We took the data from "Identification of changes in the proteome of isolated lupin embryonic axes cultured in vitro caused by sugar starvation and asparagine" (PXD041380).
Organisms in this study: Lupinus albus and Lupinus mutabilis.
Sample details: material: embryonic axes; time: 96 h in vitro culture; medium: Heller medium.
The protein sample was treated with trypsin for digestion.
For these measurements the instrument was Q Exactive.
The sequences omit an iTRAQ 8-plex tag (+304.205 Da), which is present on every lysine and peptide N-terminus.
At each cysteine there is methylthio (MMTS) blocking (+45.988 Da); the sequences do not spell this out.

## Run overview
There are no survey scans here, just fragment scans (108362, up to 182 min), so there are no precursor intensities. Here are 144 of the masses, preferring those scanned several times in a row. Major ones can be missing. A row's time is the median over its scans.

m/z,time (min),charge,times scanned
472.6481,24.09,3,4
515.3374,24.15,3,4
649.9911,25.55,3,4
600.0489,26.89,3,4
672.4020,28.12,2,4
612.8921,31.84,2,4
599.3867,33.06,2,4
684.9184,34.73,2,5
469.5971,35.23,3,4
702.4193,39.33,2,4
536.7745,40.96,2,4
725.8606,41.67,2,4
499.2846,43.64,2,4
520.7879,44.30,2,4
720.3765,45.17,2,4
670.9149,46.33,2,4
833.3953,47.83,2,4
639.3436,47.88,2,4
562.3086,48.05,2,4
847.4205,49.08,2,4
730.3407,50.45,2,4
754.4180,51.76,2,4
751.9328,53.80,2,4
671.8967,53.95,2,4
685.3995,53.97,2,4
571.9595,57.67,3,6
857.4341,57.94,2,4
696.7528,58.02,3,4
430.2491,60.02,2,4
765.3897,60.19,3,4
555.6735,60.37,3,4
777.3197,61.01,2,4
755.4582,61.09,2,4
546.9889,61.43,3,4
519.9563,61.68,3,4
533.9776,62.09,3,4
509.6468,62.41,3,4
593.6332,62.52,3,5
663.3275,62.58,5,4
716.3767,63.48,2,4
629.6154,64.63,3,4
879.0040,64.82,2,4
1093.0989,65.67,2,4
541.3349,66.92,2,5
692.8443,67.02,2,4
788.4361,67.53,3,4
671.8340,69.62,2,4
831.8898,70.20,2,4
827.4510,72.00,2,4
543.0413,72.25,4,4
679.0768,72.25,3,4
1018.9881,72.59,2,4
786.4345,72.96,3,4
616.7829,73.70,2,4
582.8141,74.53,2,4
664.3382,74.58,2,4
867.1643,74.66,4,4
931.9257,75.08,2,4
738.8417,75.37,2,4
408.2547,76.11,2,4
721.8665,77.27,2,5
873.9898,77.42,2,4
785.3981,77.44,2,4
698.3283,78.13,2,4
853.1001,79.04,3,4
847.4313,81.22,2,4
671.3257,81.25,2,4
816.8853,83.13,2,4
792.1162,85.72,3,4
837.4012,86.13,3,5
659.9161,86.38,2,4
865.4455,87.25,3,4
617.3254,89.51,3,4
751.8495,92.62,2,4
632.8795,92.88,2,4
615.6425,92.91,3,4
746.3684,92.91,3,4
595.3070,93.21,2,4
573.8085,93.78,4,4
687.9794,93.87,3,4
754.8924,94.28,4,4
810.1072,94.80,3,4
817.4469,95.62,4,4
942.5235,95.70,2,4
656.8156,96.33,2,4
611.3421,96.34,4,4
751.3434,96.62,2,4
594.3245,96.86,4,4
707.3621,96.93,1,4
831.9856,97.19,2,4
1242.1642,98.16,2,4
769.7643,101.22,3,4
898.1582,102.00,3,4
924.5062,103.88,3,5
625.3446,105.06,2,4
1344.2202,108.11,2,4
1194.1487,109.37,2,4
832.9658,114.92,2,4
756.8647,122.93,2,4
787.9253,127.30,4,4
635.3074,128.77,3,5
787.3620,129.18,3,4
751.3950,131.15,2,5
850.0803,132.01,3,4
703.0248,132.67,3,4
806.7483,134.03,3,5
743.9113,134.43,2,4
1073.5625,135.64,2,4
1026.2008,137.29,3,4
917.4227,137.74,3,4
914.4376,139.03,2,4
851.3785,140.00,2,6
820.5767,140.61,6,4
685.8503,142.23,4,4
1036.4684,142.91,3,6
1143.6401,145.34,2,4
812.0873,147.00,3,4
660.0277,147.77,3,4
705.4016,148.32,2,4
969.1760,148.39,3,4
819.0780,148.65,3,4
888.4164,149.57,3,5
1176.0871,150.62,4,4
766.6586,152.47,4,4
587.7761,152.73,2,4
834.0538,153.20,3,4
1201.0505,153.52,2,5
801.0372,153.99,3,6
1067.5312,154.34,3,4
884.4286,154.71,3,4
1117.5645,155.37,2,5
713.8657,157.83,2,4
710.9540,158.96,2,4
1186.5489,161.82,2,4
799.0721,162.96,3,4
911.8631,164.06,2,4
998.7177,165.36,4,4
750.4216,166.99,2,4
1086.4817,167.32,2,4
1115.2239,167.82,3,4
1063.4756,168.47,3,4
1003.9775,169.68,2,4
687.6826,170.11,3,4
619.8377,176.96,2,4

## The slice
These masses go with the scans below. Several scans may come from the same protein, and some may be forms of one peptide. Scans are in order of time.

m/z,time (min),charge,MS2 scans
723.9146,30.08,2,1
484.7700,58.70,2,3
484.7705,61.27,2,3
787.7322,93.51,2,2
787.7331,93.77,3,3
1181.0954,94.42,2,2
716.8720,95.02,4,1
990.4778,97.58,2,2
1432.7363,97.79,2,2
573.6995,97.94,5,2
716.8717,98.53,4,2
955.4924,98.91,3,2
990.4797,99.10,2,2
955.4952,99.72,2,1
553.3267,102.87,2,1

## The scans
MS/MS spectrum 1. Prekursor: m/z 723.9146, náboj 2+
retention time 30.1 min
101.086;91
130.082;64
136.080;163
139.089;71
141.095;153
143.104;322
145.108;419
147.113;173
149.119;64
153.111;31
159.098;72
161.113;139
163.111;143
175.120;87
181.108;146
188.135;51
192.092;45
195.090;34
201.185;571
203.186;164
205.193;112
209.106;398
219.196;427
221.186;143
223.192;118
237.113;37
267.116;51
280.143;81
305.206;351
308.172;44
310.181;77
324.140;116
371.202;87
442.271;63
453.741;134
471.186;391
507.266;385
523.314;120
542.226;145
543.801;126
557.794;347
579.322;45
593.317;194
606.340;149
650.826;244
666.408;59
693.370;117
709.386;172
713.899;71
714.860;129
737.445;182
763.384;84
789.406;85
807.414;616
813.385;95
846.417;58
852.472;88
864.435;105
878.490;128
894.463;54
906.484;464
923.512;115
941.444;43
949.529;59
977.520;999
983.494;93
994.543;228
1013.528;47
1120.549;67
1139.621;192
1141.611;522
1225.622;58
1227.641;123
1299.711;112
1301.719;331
Fragment ions: y3 = 666.408, y4 = 737.445, y5 = 852.472, y6 = 923.512, y7 = 994.543, b2 = 523.314, b4 = 709.386, b6 = 894.463, y6-NH3 = 906.484, y6-NH3^2 = 453.741, y7-NH3 = 977.520
Assignment: FAADANTK isolated at M+1
Posterior probability: 0.99
Source protein: Phosphoglycerate kinase (Lalb_Chr01g0015501, A0A6A5PL07, Lupinus albus)

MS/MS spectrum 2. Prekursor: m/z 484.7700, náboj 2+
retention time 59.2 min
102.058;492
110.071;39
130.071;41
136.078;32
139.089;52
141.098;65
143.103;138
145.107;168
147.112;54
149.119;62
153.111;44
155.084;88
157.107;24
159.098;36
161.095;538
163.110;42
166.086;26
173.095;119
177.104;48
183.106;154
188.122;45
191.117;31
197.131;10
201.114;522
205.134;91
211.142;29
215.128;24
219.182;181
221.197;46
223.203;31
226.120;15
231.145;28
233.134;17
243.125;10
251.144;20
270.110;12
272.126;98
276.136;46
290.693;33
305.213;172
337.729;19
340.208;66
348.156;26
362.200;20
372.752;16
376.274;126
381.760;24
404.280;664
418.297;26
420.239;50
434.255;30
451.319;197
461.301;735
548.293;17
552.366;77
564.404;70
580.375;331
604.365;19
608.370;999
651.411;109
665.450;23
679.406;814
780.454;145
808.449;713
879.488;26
Fragment ions: b1 = 404.280, b2 = 461.301, b3 = 608.370, b4 = 679.406, b5 = 808.449, b6 = 879.488, y3-H2O = 272.126, a3 = 580.375, a4 = 651.411, a5 = 780.454, int(FAE) = 348.156, whole tag = 305.213
Assignment: VGFAEAA
Posterior probability: 0.98
Source protein: Putative phytepsin (Lalb_Chr18g0056551, A0A6A4P4W8, Lupinus albus)

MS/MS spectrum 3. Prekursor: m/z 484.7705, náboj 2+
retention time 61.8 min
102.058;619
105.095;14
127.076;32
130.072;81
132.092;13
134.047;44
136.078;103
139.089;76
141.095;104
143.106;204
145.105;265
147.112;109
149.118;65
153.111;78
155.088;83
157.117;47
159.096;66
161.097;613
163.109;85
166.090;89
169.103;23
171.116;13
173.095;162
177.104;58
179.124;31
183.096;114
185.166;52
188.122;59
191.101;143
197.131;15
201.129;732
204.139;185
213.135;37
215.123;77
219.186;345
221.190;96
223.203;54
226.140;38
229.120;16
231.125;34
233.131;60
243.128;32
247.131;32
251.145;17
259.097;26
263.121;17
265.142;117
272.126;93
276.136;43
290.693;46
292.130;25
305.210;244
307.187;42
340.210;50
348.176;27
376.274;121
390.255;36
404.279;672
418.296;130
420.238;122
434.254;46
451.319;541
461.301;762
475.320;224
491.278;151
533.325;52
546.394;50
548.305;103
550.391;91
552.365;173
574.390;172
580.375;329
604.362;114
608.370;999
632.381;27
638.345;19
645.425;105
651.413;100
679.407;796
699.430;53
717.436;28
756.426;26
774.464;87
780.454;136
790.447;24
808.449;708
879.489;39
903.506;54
The same precursor as scan 2, but 3 min later. Shared peaks include scan 2's b1, b2, b3, b4, b5 and b6.
Fragment ions: b1 = 404.279, b2 = 461.301, b3 = 608.370, b4 = 679.407, b5 = 808.449, b6 = 879.489, y3-H2O = 272.126, a3 = 580.375, a4 = 651.413, a5 = 780.454, whole tag = 305.210
Assignment: VGFAEAA
Posterior probability: 0.90
Source protein: Putative phytepsin (Lalb_Chr18g0056551, A0A6A4P4W8, Lupinus albus)

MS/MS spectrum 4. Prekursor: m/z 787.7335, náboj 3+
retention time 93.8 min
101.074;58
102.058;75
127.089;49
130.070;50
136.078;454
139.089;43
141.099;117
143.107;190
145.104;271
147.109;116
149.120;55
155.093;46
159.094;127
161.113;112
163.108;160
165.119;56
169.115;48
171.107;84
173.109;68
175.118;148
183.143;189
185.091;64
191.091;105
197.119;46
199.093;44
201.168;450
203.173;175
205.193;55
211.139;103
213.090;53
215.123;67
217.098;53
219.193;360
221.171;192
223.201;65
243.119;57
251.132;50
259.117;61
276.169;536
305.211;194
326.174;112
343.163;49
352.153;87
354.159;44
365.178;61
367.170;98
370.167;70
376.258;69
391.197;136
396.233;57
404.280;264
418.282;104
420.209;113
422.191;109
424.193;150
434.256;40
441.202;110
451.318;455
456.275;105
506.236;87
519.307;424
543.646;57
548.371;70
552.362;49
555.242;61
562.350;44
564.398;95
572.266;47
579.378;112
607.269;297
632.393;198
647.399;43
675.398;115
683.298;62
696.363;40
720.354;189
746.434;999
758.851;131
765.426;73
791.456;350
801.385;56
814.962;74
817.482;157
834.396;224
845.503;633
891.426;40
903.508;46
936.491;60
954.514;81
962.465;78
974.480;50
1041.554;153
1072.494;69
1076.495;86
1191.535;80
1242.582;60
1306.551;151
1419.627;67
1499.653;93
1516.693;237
Fragment ions: y1 = 175.118, y2 = 276.169, y3 = 391.197, y5 = 607.269, y6 = 720.354, y7 = 834.396, y8 = 962.465, y9 = 1076.495, y10 = 1191.535, y11 = 1306.551, y12 = 1419.627, y13 = 1516.693, y13^2 = 758.851, b1 = 404.280, b2 = 519.307, b3 = 632.393, b4 = 746.434, b5 = 845.503, y13-NH3 = 1499.653, int(PLD) = 326.174, int(DLN) = 343.163, int(PLDD) = 441.202, int(PLDDN) = 555.242, int(PLDDNQ) = 683.298, whole tag = 305.211
Assignment: VDLNVPLDDNQNITDDTR
Posterior probability: 0.99
Source protein: Phosphoglycerate kinase (Lalb_Chr01g0015501, A0A6A5PL07, Lupinus albus)

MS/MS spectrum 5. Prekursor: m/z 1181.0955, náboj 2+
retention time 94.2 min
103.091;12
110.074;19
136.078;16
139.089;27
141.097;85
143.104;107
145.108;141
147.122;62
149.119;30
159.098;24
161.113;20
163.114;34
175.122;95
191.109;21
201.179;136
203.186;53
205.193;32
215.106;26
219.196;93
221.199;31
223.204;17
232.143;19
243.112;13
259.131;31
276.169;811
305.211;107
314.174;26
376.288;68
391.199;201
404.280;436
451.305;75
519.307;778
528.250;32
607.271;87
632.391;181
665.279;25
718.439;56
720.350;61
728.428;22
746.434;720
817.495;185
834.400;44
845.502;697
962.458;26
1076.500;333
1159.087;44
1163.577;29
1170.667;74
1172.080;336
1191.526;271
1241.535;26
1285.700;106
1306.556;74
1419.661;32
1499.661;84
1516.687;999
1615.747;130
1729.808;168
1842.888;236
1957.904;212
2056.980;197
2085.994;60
Same neutral mass as scan 4, at another charge and at about the same time. The peaks in common include that scan's y5, y6, y7, y8, y9, y10, y11 and y13.
Fragment ions: y1 = 175.122, y2 = 276.169, y3 = 391.199, y5 = 607.271, y6 = 720.350, y7 = 834.400, y8 = 962.458, y9 = 1076.500, y10 = 1191.526, y11 = 1306.556, y12 = 1419.661, y13 = 1516.687, y14 = 1615.747, y15 = 1729.808, y16 = 1842.888, y17 = 1957.904, b1 = 404.280, b2 = 519.307, b3 = 632.391, b4 = 746.434, b5 = 845.502, b8 = 1170.667, b9 = 1285.700, b16 = 2085.994, y13-NH3 = 1499.661, b4-H2O = 728.428, a1 = 376.288, a4 = 718.439, prec-H2O^2 = 1172.080, whole tag = 305.211
Assignment: VDLNVPLDDNQNITDDTR
Posterior probability: 0.99
Source protein: Phosphoglycerate kinase (Lalb_Chr01g0015501, A0A6A5PL07, Lupinus albus)

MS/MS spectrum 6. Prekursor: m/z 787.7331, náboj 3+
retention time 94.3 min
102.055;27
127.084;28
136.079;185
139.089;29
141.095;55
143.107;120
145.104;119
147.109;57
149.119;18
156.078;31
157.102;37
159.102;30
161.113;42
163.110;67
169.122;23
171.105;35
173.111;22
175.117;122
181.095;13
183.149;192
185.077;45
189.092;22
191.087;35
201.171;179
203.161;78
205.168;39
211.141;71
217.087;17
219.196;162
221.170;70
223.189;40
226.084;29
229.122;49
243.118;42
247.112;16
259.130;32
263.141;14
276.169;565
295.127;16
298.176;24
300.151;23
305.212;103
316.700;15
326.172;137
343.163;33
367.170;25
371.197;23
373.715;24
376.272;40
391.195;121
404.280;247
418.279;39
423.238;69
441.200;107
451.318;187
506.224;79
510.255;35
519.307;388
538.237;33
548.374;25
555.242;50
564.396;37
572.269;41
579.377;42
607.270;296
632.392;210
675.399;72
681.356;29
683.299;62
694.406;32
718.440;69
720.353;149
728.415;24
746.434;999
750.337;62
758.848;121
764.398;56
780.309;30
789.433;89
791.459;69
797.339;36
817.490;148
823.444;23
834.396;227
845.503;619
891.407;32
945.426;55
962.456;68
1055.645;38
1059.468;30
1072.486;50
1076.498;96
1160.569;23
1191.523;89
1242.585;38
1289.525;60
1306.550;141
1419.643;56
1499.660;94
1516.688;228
The same neutral mass as scan 5, in a different charge state and at about the same time. Shared peaks include that scan's y6, y7, y8, y9, y10, y11, y12 and y13.
Fragment ions: y1 = 175.117, y2 = 276.169, y3 = 391.195, y4 = 506.224, y5 = 607.270, y6 = 720.353, y7 = 834.396, y8 = 962.456, y9 = 1076.498, y10 = 1191.523, y11 = 1306.550, y12 = 1419.643, y13 = 1516.688, y13^2 = 758.848, b1 = 404.280, b2 = 519.307, b3 = 632.392, b4 = 746.434, b5 = 845.503, b7 = 1055.645, y8-NH3 = 945.426, y9-NH3 = 1059.468, y11-NH3 = 1289.525, y13-NH3 = 1499.660, y13-NH3^2 = 750.337, a4 = 718.440, int(PLD) = 326.172, int(DLN) = 343.163, int(PLDD) = 441.200, int(PLDDN) = 555.242, int(PLDDNQ) = 683.299, whole tag = 305.212
Assignment: VDLNVPLDDNQNITDDTR
Posterior probability: 0.99
Source protein: Phosphoglycerate kinase (Lalb_Chr01g0015501, A0A6A5PL07, Lupinus albus)

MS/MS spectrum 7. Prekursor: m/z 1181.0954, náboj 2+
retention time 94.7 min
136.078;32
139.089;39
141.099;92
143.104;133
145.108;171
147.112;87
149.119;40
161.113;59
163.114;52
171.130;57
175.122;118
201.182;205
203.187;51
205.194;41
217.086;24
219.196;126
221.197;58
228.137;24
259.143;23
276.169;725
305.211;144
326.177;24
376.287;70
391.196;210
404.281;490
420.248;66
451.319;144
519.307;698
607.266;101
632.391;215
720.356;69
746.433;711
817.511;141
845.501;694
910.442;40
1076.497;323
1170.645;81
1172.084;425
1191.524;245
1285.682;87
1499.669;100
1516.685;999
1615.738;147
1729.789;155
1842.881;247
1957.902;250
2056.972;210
The same precursor as scan 5. Recurring here: that scan's y6, y9, y10, y13, y14, y15, y16 and y17.
Fragment ions: y1 = 175.122, y2 = 276.169, y3 = 391.196, y5 = 607.266, y6 = 720.356, y9 = 1076.497, y10 = 1191.524, y13 = 1516.685, y14 = 1615.738, y15 = 1729.789, y16 = 1842.881, y17 = 1957.902, b1 = 404.281, b2 = 519.307, b3 = 632.391, b4 = 746.433, b5 = 845.501, b9 = 1285.682, y2-NH3 = 259.143, y13-NH3 = 1499.669, a1 = 376.287, a5 = 817.511, prec-H2O^2 = 1172.084, whole tag = 305.211
Assignment: VDLNVPLDDNQNITDDTR
Posterior probability: 0.99
Source protein: Phosphoglycerate kinase (Lalb_Chr01g0015501, A0A6A5PL07, Lupinus albus)

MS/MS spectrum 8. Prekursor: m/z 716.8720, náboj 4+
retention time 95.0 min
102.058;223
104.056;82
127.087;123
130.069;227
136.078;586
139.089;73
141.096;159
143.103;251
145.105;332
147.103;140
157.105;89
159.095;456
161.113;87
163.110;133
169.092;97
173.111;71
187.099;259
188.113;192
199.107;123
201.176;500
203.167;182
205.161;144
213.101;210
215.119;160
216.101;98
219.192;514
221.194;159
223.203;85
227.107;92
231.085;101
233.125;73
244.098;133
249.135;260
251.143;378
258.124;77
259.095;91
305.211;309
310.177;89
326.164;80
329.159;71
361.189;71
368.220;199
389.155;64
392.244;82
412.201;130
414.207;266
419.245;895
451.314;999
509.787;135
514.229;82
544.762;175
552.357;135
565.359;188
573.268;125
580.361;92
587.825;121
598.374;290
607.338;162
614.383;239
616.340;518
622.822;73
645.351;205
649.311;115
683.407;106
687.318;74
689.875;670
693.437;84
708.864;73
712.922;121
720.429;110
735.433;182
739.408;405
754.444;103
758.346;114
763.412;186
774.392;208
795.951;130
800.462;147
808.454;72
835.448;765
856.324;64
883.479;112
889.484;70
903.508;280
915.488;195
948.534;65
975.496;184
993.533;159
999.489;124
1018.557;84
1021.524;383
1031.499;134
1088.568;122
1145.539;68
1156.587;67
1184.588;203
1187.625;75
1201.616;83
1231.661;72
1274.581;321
Fragment ions: y1 = 451.314, y3 = 735.433, y3^2 = 368.220, y6 = 1018.557, y6^2 = 509.787, y8^2 = 587.825, y9 = 1231.661, y9^2 = 616.340, y10^2 = 689.875, y11^2 = 739.408, y12^2 = 795.951, b3 = 645.351, b4 = 774.392, b6 = 1031.499, b8 = 1145.539, b9 = 1274.581, y9-H2O^2 = 607.338, int(VFGG) = 361.189, whole tag = 305.211
Assignment: NPEEEQGGEIVFGGVDPAHFK
Posterior probability: 0.99
Source protein: Putative phytepsin (Lalb_Chr18g0056551, A0A6A4P4W8, Lupinus albus)

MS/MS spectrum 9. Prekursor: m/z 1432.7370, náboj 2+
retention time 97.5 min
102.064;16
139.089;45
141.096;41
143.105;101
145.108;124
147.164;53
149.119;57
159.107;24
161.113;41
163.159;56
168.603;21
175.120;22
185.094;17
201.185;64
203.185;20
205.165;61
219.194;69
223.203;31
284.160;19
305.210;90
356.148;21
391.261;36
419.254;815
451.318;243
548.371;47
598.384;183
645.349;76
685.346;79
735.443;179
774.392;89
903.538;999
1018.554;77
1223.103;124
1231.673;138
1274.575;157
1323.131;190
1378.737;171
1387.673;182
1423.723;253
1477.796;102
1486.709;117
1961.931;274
Same neutral mass as scan 8, at another charge, but 3 min later. Shared peaks include scan 8's b3, b4, b9, y1, y3, y6 and y9.
Fragment ions: y1 = 451.318, y2 = 598.384, y3 = 735.443, y5 = 903.538, y6 = 1018.554, y9 = 1231.673, y10 = 1378.737, y11 = 1477.796, b1 = 419.254, b3 = 645.349, b4 = 774.392, b9 = 1274.575, b16 = 1961.931, a1 = 391.261, prec-H2O^2 = 1423.723, whole tag = 305.210
Assignment: NPEEEQGGEIVFGGVDPAHFK
Posterior probability: 0.99
Source protein: Putative phytepsin (Lalb_Chr18g0056551, A0A6A4P4W8, Lupinus albus)

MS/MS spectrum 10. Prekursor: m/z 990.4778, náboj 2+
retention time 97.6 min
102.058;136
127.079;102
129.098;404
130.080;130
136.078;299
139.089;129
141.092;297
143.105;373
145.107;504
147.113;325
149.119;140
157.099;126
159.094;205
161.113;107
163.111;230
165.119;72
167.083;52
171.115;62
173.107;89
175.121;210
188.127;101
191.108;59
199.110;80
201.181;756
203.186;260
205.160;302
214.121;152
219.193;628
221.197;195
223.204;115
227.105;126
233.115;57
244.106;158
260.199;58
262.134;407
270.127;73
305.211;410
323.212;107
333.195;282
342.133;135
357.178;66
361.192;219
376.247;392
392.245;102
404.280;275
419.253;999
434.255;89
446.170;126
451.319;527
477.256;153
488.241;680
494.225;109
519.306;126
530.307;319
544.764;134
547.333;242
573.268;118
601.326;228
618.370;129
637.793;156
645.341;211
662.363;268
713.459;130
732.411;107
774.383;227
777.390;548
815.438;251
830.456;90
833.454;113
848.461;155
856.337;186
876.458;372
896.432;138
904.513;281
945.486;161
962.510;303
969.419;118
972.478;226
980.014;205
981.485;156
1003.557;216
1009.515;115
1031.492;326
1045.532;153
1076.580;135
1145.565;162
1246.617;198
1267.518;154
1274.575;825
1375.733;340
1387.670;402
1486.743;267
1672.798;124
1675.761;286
Relative to scan 8, this peptide measures about 884.52 Da lighter. Shared peaks include scan 8's b3, b4, b6 and b9.
Fragment ions: y2 = 233.115, y5 = 494.225, b1 = 419.253, b3 = 645.341, b4 = 774.383, b6 = 1031.492, b9 = 1274.575, b10 = 1387.670, b11 = 1486.743, b13-H2O = 1672.798, prec-H2O^2 = 981.485, whole tag = 305.211
Assignment: NPEEEQGGEIVFGGVD
Posterior probability: 0.99
Source protein: Putative phytepsin (Lalb_Chr18g0056551, A0A6A4P4W8, Lupinus albus)

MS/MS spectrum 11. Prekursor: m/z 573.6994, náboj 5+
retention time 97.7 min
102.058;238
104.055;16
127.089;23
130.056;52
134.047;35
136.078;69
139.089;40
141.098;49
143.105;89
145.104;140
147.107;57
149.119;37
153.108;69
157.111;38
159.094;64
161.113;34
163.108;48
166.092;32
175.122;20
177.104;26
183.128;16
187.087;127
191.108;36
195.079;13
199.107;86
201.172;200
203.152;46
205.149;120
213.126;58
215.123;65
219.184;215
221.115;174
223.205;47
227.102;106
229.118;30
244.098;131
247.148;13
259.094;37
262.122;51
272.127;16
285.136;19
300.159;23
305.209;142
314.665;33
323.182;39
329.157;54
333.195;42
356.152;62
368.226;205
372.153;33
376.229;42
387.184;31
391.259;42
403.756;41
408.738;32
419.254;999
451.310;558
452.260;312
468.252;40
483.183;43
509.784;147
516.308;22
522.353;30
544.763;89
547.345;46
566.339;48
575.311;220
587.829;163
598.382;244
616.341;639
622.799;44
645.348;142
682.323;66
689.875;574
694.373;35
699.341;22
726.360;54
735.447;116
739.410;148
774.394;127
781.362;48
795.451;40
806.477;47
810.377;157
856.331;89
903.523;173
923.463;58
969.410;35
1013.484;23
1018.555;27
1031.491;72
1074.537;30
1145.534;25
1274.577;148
The same neutral mass as scan 9, in a different charge state and at about the same time. Recurring here: that scan's b3, b4, b9, y1, y2, y3, y5 and y6.
Fragment ions: y1 = 451.310, y2 = 598.382, y3 = 735.447, y3^2 = 368.226, y4 = 806.477, y5 = 903.523, y6 = 1018.555, y6^2 = 509.784, y8^2 = 587.829, y9^2 = 616.341, y10^2 = 689.875, y11^2 = 739.410, b1 = 419.254, b2 = 516.308, b3 = 645.348, b4 = 774.394, b6 = 1031.491, b8 = 1145.534, b9 = 1274.577, b6-H2O = 1013.484, a1 = 391.259, int(PE-CO) = 199.107, int(PE) = 227.102, int(EE) = 259.094, int(HF) = 285.136, int(EQGG) = 372.153, whole tag = 305.209
Assignment: NPEEEQGGEIVFGGVDPAHFK
Posterior probability: 0.99
Source protein: Putative phytepsin (Lalb_Chr18g0056551, A0A6A4P4W8, Lupinus albus)

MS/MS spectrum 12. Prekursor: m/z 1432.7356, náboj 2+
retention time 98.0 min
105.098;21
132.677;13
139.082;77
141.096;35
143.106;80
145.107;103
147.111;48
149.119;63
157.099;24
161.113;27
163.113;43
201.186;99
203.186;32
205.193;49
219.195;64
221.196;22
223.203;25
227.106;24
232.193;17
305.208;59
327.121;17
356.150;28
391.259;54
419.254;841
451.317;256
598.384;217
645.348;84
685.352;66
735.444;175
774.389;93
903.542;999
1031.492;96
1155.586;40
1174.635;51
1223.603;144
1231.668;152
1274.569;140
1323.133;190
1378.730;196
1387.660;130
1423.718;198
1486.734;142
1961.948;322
Same neutral mass as scan 8, in a different charge state, but 3 min later. The peaks in common include that scan's b3, b4, b6, b9, y1, y3 and y9.
Fragment ions: y1 = 451.317, y2 = 598.384, y3 = 735.444, y5 = 903.542, y8 = 1174.635, y9 = 1231.668, y10 = 1378.730, y20^2 = 1223.603, b1 = 419.254, b3 = 645.348, b4 = 774.389, b6 = 1031.492, b9 = 1274.569, b10 = 1387.660, b11 = 1486.734, b16 = 1961.948, a1 = 391.259, prec-H2O^2 = 1423.718
Assignment: NPEEEQGGEIVFGGVDPAHFK
Posterior probability: 0.99
Source protein: Putative phytepsin (Lalb_Chr18g0056551, A0A6A4P4W8, Lupinus albus)

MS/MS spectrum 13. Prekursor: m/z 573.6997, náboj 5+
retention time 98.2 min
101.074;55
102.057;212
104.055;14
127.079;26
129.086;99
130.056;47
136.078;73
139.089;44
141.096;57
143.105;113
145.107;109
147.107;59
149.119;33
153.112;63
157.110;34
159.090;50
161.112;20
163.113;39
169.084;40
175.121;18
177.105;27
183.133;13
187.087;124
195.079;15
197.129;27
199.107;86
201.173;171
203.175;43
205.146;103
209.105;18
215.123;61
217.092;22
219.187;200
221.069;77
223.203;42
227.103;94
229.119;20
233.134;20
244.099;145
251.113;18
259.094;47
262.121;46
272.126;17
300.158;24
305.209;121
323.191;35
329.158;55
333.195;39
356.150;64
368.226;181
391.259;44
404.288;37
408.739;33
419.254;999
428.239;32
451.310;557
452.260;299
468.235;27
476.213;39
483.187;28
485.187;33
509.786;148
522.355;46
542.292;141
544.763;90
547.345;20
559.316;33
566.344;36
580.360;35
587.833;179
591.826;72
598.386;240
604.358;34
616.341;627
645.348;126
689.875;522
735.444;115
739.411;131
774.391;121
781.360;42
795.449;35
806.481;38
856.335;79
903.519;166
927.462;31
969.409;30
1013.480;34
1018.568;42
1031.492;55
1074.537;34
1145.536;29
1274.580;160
The same precursor as scan 11. Recurring here: that scan's y3^2, y4, y6, y6^2, y8^2, y9^2, y10^2 and y11^2.
Fragment ions: y1 = 451.310, y2 = 598.386, y3 = 735.444, y3^2 = 368.226, y4 = 806.481, y6 = 1018.568, y6^2 = 509.786, y7^2 = 559.316, y8^2 = 587.833, y9^2 = 616.341, y10^2 = 689.875, y11^2 = 739.411, b1 = 419.254, b3 = 645.348, b4 = 774.391, b6 = 1031.492, b8 = 1145.536, b9 = 1274.580, b6-H2O = 1013.480, a1 = 391.259, int(PE-CO) = 199.107, int(PE) = 227.103, int(EE) = 259.094, int(PEEE) = 485.187
Assignment: NPEEEQGGEIVFGGVDPAHFK
Posterior probability: 0.99
Source protein: Putative phytepsin (Lalb_Chr18g0056551, A0A6A4P4W8, Lupinus albus)

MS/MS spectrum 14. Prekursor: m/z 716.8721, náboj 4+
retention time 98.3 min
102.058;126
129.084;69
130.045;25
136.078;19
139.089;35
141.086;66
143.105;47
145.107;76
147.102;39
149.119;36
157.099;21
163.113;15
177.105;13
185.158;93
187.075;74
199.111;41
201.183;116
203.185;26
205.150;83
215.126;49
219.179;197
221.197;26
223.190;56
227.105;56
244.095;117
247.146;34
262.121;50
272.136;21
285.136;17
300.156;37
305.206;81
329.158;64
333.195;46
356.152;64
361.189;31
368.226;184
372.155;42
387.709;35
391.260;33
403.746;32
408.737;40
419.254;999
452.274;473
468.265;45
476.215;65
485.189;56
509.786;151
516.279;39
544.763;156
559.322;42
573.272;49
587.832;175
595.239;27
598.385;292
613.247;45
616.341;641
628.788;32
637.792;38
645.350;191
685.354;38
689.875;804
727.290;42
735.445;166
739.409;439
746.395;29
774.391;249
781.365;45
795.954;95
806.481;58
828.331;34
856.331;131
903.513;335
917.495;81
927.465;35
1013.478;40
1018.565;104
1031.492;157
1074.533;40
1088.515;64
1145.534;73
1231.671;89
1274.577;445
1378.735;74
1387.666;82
Same neutral mass as scan 9, at another charge. Recurring here: scan 9's b3, b4, b9, y2, y3, y6, y9 and y10.
Fragment ions: y2 = 598.385, y3 = 735.445, y3^2 = 368.226, y4 = 806.481, y4^2 = 403.746, y5^2 = 452.274, y6 = 1018.565, y6^2 = 509.786, y7^2 = 559.322, y8^2 = 587.832, y9 = 1231.671, y9^2 = 616.341, y10 = 1378.735, y10^2 = 689.875, y11^2 = 739.409, y12^2 = 795.954, y15^2 = 917.495, b1 = 419.254, b3 = 645.350, b4 = 774.391, b6 = 1031.492, b7 = 1088.515, b8 = 1145.534, b9 = 1274.577, b10 = 1387.666, b6-H2O = 1013.478, a1 = 391.260, a4 = 746.395, int(GGE) = 244.095, int(VF) = 247.146, int(HF) = 285.136, int(GEI) = 300.156, int(VFGG) = 361.189, int(PEEE) = 485.189, int(PEEEQ) = 613.247
Assignment: NPEEEQGGEIVFGGVDPAHFK
Posterior probability: 0.99
Source protein: Putative phytepsin (Lalb_Chr18g0056551, A0A6A4P4W8, Lupinus albus)

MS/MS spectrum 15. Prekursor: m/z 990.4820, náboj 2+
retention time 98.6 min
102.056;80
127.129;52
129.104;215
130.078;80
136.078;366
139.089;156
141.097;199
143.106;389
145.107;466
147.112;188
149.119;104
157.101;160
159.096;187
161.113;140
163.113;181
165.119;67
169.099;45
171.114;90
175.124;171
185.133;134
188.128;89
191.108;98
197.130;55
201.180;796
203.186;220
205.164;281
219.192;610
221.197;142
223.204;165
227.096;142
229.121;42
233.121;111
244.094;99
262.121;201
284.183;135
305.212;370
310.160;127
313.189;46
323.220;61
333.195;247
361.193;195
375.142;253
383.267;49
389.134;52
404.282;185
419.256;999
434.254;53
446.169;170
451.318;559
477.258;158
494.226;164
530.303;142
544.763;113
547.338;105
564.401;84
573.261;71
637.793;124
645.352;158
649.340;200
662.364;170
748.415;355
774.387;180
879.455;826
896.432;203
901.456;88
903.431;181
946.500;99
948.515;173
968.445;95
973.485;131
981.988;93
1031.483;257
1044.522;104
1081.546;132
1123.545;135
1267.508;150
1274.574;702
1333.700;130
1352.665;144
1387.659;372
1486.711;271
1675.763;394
Same precursor as scan 10. Shared peaks include scan 10's b1, b3, b4, b6, b9, b10, b11 and y5.
Fragment ions: y5 = 494.226, b1 = 419.256, b3 = 645.352, b4 = 774.387, b5 = 903.431, b6 = 1031.483, b9 = 1274.574, b10 = 1387.659, b11 = 1486.711, immonium E = 102.056, whole tag = 305.212
Assignment: NPEEEQGGEIVFGGVD
Posterior probability: 0.99
Source protein: Putative phytepsin (Lalb_Chr18g0056551, A0A6A4P4W8, Lupinus albus)

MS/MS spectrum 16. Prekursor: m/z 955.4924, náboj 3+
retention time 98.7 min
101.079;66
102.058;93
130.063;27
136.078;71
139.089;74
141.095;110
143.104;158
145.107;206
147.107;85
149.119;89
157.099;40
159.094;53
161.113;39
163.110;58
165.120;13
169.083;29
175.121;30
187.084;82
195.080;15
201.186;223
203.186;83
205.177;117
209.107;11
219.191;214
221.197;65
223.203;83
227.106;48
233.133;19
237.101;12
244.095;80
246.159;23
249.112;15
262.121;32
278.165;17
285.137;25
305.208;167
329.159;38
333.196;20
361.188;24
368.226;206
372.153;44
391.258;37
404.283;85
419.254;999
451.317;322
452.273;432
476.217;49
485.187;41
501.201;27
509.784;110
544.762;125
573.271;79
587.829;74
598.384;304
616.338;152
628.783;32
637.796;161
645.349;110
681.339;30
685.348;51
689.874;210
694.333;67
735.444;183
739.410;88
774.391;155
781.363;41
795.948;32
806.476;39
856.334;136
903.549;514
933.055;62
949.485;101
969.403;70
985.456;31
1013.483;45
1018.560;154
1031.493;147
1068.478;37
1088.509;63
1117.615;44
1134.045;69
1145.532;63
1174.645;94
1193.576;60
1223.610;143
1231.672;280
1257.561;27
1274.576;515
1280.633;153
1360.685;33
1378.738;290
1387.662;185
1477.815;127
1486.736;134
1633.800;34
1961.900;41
The same neutral mass as scan 12, in a different charge state. Shared peaks include that scan's b11, y1, y2, y3, y8, y9, y10 and y20^2.
Fragment ions: y1 = 451.317, y2 = 598.384, y3 = 735.444, y3^2 = 368.226, y4 = 806.476, y5^2 = 452.273, y6 = 1018.560, y6^2 = 509.784, y8 = 1174.645, y8^2 = 587.829, y9 = 1231.672, y9^2 = 616.338, y10 = 1378.738, y10^2 = 689.874, y11 = 1477.815, y11^2 = 739.410, y12^2 = 795.948, y20^2 = 1223.610, b1 = 419.254, b3 = 645.349, b4 = 774.391, b6 = 1031.493, b7 = 1088.509, b8 = 1145.532, b9 = 1274.576, b10 = 1387.662, b11 = 1486.736, b12 = 1633.800, b19^2 = 1134.045, b6-H2O = 1013.483, b9-NH3 = 1257.561, a1 = 391.258, prec-H2O^3 = 949.485, int(GGE) = 244.095, int(HF) = 285.137, int(VFGG) = 361.188, int(EQGG) = 372.153, int(PEEE) = 485.187
Assignment: NPEEEQGGEIVFGGVDPAHFK
Posterior probability: 0.99
Source protein: Putative phytepsin (Lalb_Chr18g0056551, A0A6A4P4W8, Lupinus albus)

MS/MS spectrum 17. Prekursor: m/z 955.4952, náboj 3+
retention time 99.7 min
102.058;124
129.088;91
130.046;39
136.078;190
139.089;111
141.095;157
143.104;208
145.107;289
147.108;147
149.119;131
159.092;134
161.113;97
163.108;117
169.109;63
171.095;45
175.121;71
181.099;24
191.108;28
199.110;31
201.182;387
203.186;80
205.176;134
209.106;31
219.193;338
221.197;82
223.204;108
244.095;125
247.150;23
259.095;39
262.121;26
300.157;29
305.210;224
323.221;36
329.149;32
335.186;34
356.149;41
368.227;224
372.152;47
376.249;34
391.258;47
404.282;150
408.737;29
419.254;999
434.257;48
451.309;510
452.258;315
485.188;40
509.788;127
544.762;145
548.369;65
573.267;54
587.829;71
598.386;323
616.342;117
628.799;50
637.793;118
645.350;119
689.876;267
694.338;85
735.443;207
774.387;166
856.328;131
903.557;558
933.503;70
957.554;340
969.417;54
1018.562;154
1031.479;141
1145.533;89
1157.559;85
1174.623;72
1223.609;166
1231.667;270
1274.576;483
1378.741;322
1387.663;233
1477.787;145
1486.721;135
The same neutral mass as scan 13, at another charge, but 2 min later. Recurring here: that scan's y2, y3, y3^2, y6, y6^2, y8^2, y9^2 and y10^2.
Fragment ions: y2 = 598.386, y3 = 735.443, y3^2 = 368.227, y6 = 1018.562, y6^2 = 509.788, y8^2 = 587.829, y9 = 1231.667, y9^2 = 616.342, y10 = 1378.741, y10^2 = 689.876, y20^2 = 1223.609, b1 = 419.254, b3 = 645.350, b4 = 774.387, b6 = 1031.479, b8 = 1145.533, b9 = 1274.576, b10 = 1387.663, b11 = 1486.721, a1 = 391.258, int(GEI) = 300.157, int(EQGG) = 372.152, int(PEEE) = 485.188, whole tag = 305.210
Assignment: NPEEEQGGEIVFGGVDPAHFK
Posterior probability: 0.99
Source protein: Putative phytepsin (Lalb_Chr18g0056551, A0A6A4P4W8, Lupinus albus)

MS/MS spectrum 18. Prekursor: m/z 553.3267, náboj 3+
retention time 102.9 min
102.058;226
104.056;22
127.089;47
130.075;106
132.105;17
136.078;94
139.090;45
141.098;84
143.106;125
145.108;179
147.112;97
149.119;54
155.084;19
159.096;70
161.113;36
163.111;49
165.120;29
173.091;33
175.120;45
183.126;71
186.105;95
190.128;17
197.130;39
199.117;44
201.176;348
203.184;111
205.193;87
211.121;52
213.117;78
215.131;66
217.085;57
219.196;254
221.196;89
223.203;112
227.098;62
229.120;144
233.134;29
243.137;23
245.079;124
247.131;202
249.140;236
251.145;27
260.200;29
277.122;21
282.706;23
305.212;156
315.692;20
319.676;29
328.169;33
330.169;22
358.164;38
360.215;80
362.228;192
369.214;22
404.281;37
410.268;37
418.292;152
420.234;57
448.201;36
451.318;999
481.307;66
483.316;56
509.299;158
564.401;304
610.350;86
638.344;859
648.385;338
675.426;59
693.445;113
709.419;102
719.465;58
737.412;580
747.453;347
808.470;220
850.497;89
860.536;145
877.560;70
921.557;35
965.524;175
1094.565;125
Fragment ions: y1 = 451.318, y2 = 564.401, y2^2 = 282.706, y3 = 693.445, y4 = 808.470, y5 = 921.557, b2 = 509.299, b3 = 638.344, b4 = 737.412, b5 = 850.497, b6 = 965.524, b7 = 1094.565, a2 = 481.307, a3 = 610.350, a4 = 709.419, int(EV) = 229.120, whole tag = 305.212
Assignment: GFEVIDEIK
Posterior probability: 0.99
Source protein: Peroxidase (Lalb_Chr18g0051951, A0A6A4NU78, Lupinus albus)

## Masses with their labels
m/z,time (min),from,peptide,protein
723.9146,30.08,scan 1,FAADANTK isolated at M+1,Phosphoglycerate kinase (A0A6A5PL07)
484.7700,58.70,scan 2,VGFAEAA,Putative phytepsin (A0A6A4P4W8)
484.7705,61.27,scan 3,VGFAEAA,Putative phytepsin (A0A6A4P4W8)
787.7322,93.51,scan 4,VDLNVPLDDNQNITDDTR,Phosphoglycerate kinase (A0A6A5PL07)
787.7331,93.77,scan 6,VDLNVPLDDNQNITDDTR,Phosphoglycerate kinase (A0A6A5PL07)
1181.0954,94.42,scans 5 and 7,VDLNVPLDDNQNITDDTR,Phosphoglycerate kinase (A0A6A5PL07)
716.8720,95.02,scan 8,NPEEEQGGEIVFGGVDPAHFK,Putative phytepsin (A0A6A4P4W8)
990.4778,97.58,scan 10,NPEEEQGGEIVFGGVD,Putative phytepsin (A0A6A4P4W8)
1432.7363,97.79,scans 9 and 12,NPEEEQGGEIVFGGVDPAHFK,Putative phytepsin (A0A6A4P4W8)
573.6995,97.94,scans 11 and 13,NPEEEQGGEIVFGGVDPAHFK,Putative phytepsin (A0A6A4P4W8)
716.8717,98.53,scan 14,NPEEEQGGEIVFGGVDPAHFK,Putative phytepsin (A0A6A4P4W8)
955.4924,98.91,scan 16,NPEEEQGGEIVFGGVDPAHFK,Putative phytepsin (A0A6A4P4W8)
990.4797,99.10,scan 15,NPEEEQGGEIVFGGVD,Putative phytepsin (A0A6A4P4W8)
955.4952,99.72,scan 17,NPEEEQGGEIVFGGVDPAHFK,Putative phytepsin (A0A6A4P4W8)
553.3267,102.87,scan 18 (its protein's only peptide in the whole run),GFEVIDEIK,Peroxidase (A0A6A4NU78) (rests on one peptide)

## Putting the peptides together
- Scans 1, 4, 5, 6 and 7: 2 peptides of Phosphoglycerate kinase (Lalb_Chr01g0015501, A0A6A5PL07, Lupinus albus). These scans cover residues 24-41 and 277-284 of its 401 residues.
- Scans 2, 3, 8, 9, 10, 11, 12, 13, 14, 15, 16 and 17: 3 peptides of Putative phytepsin (Lalb_Chr18g0056551, A0A6A4P4W8, Lupinus albus). These scans cover residues 235-255 and 508-514 of its 514 residues.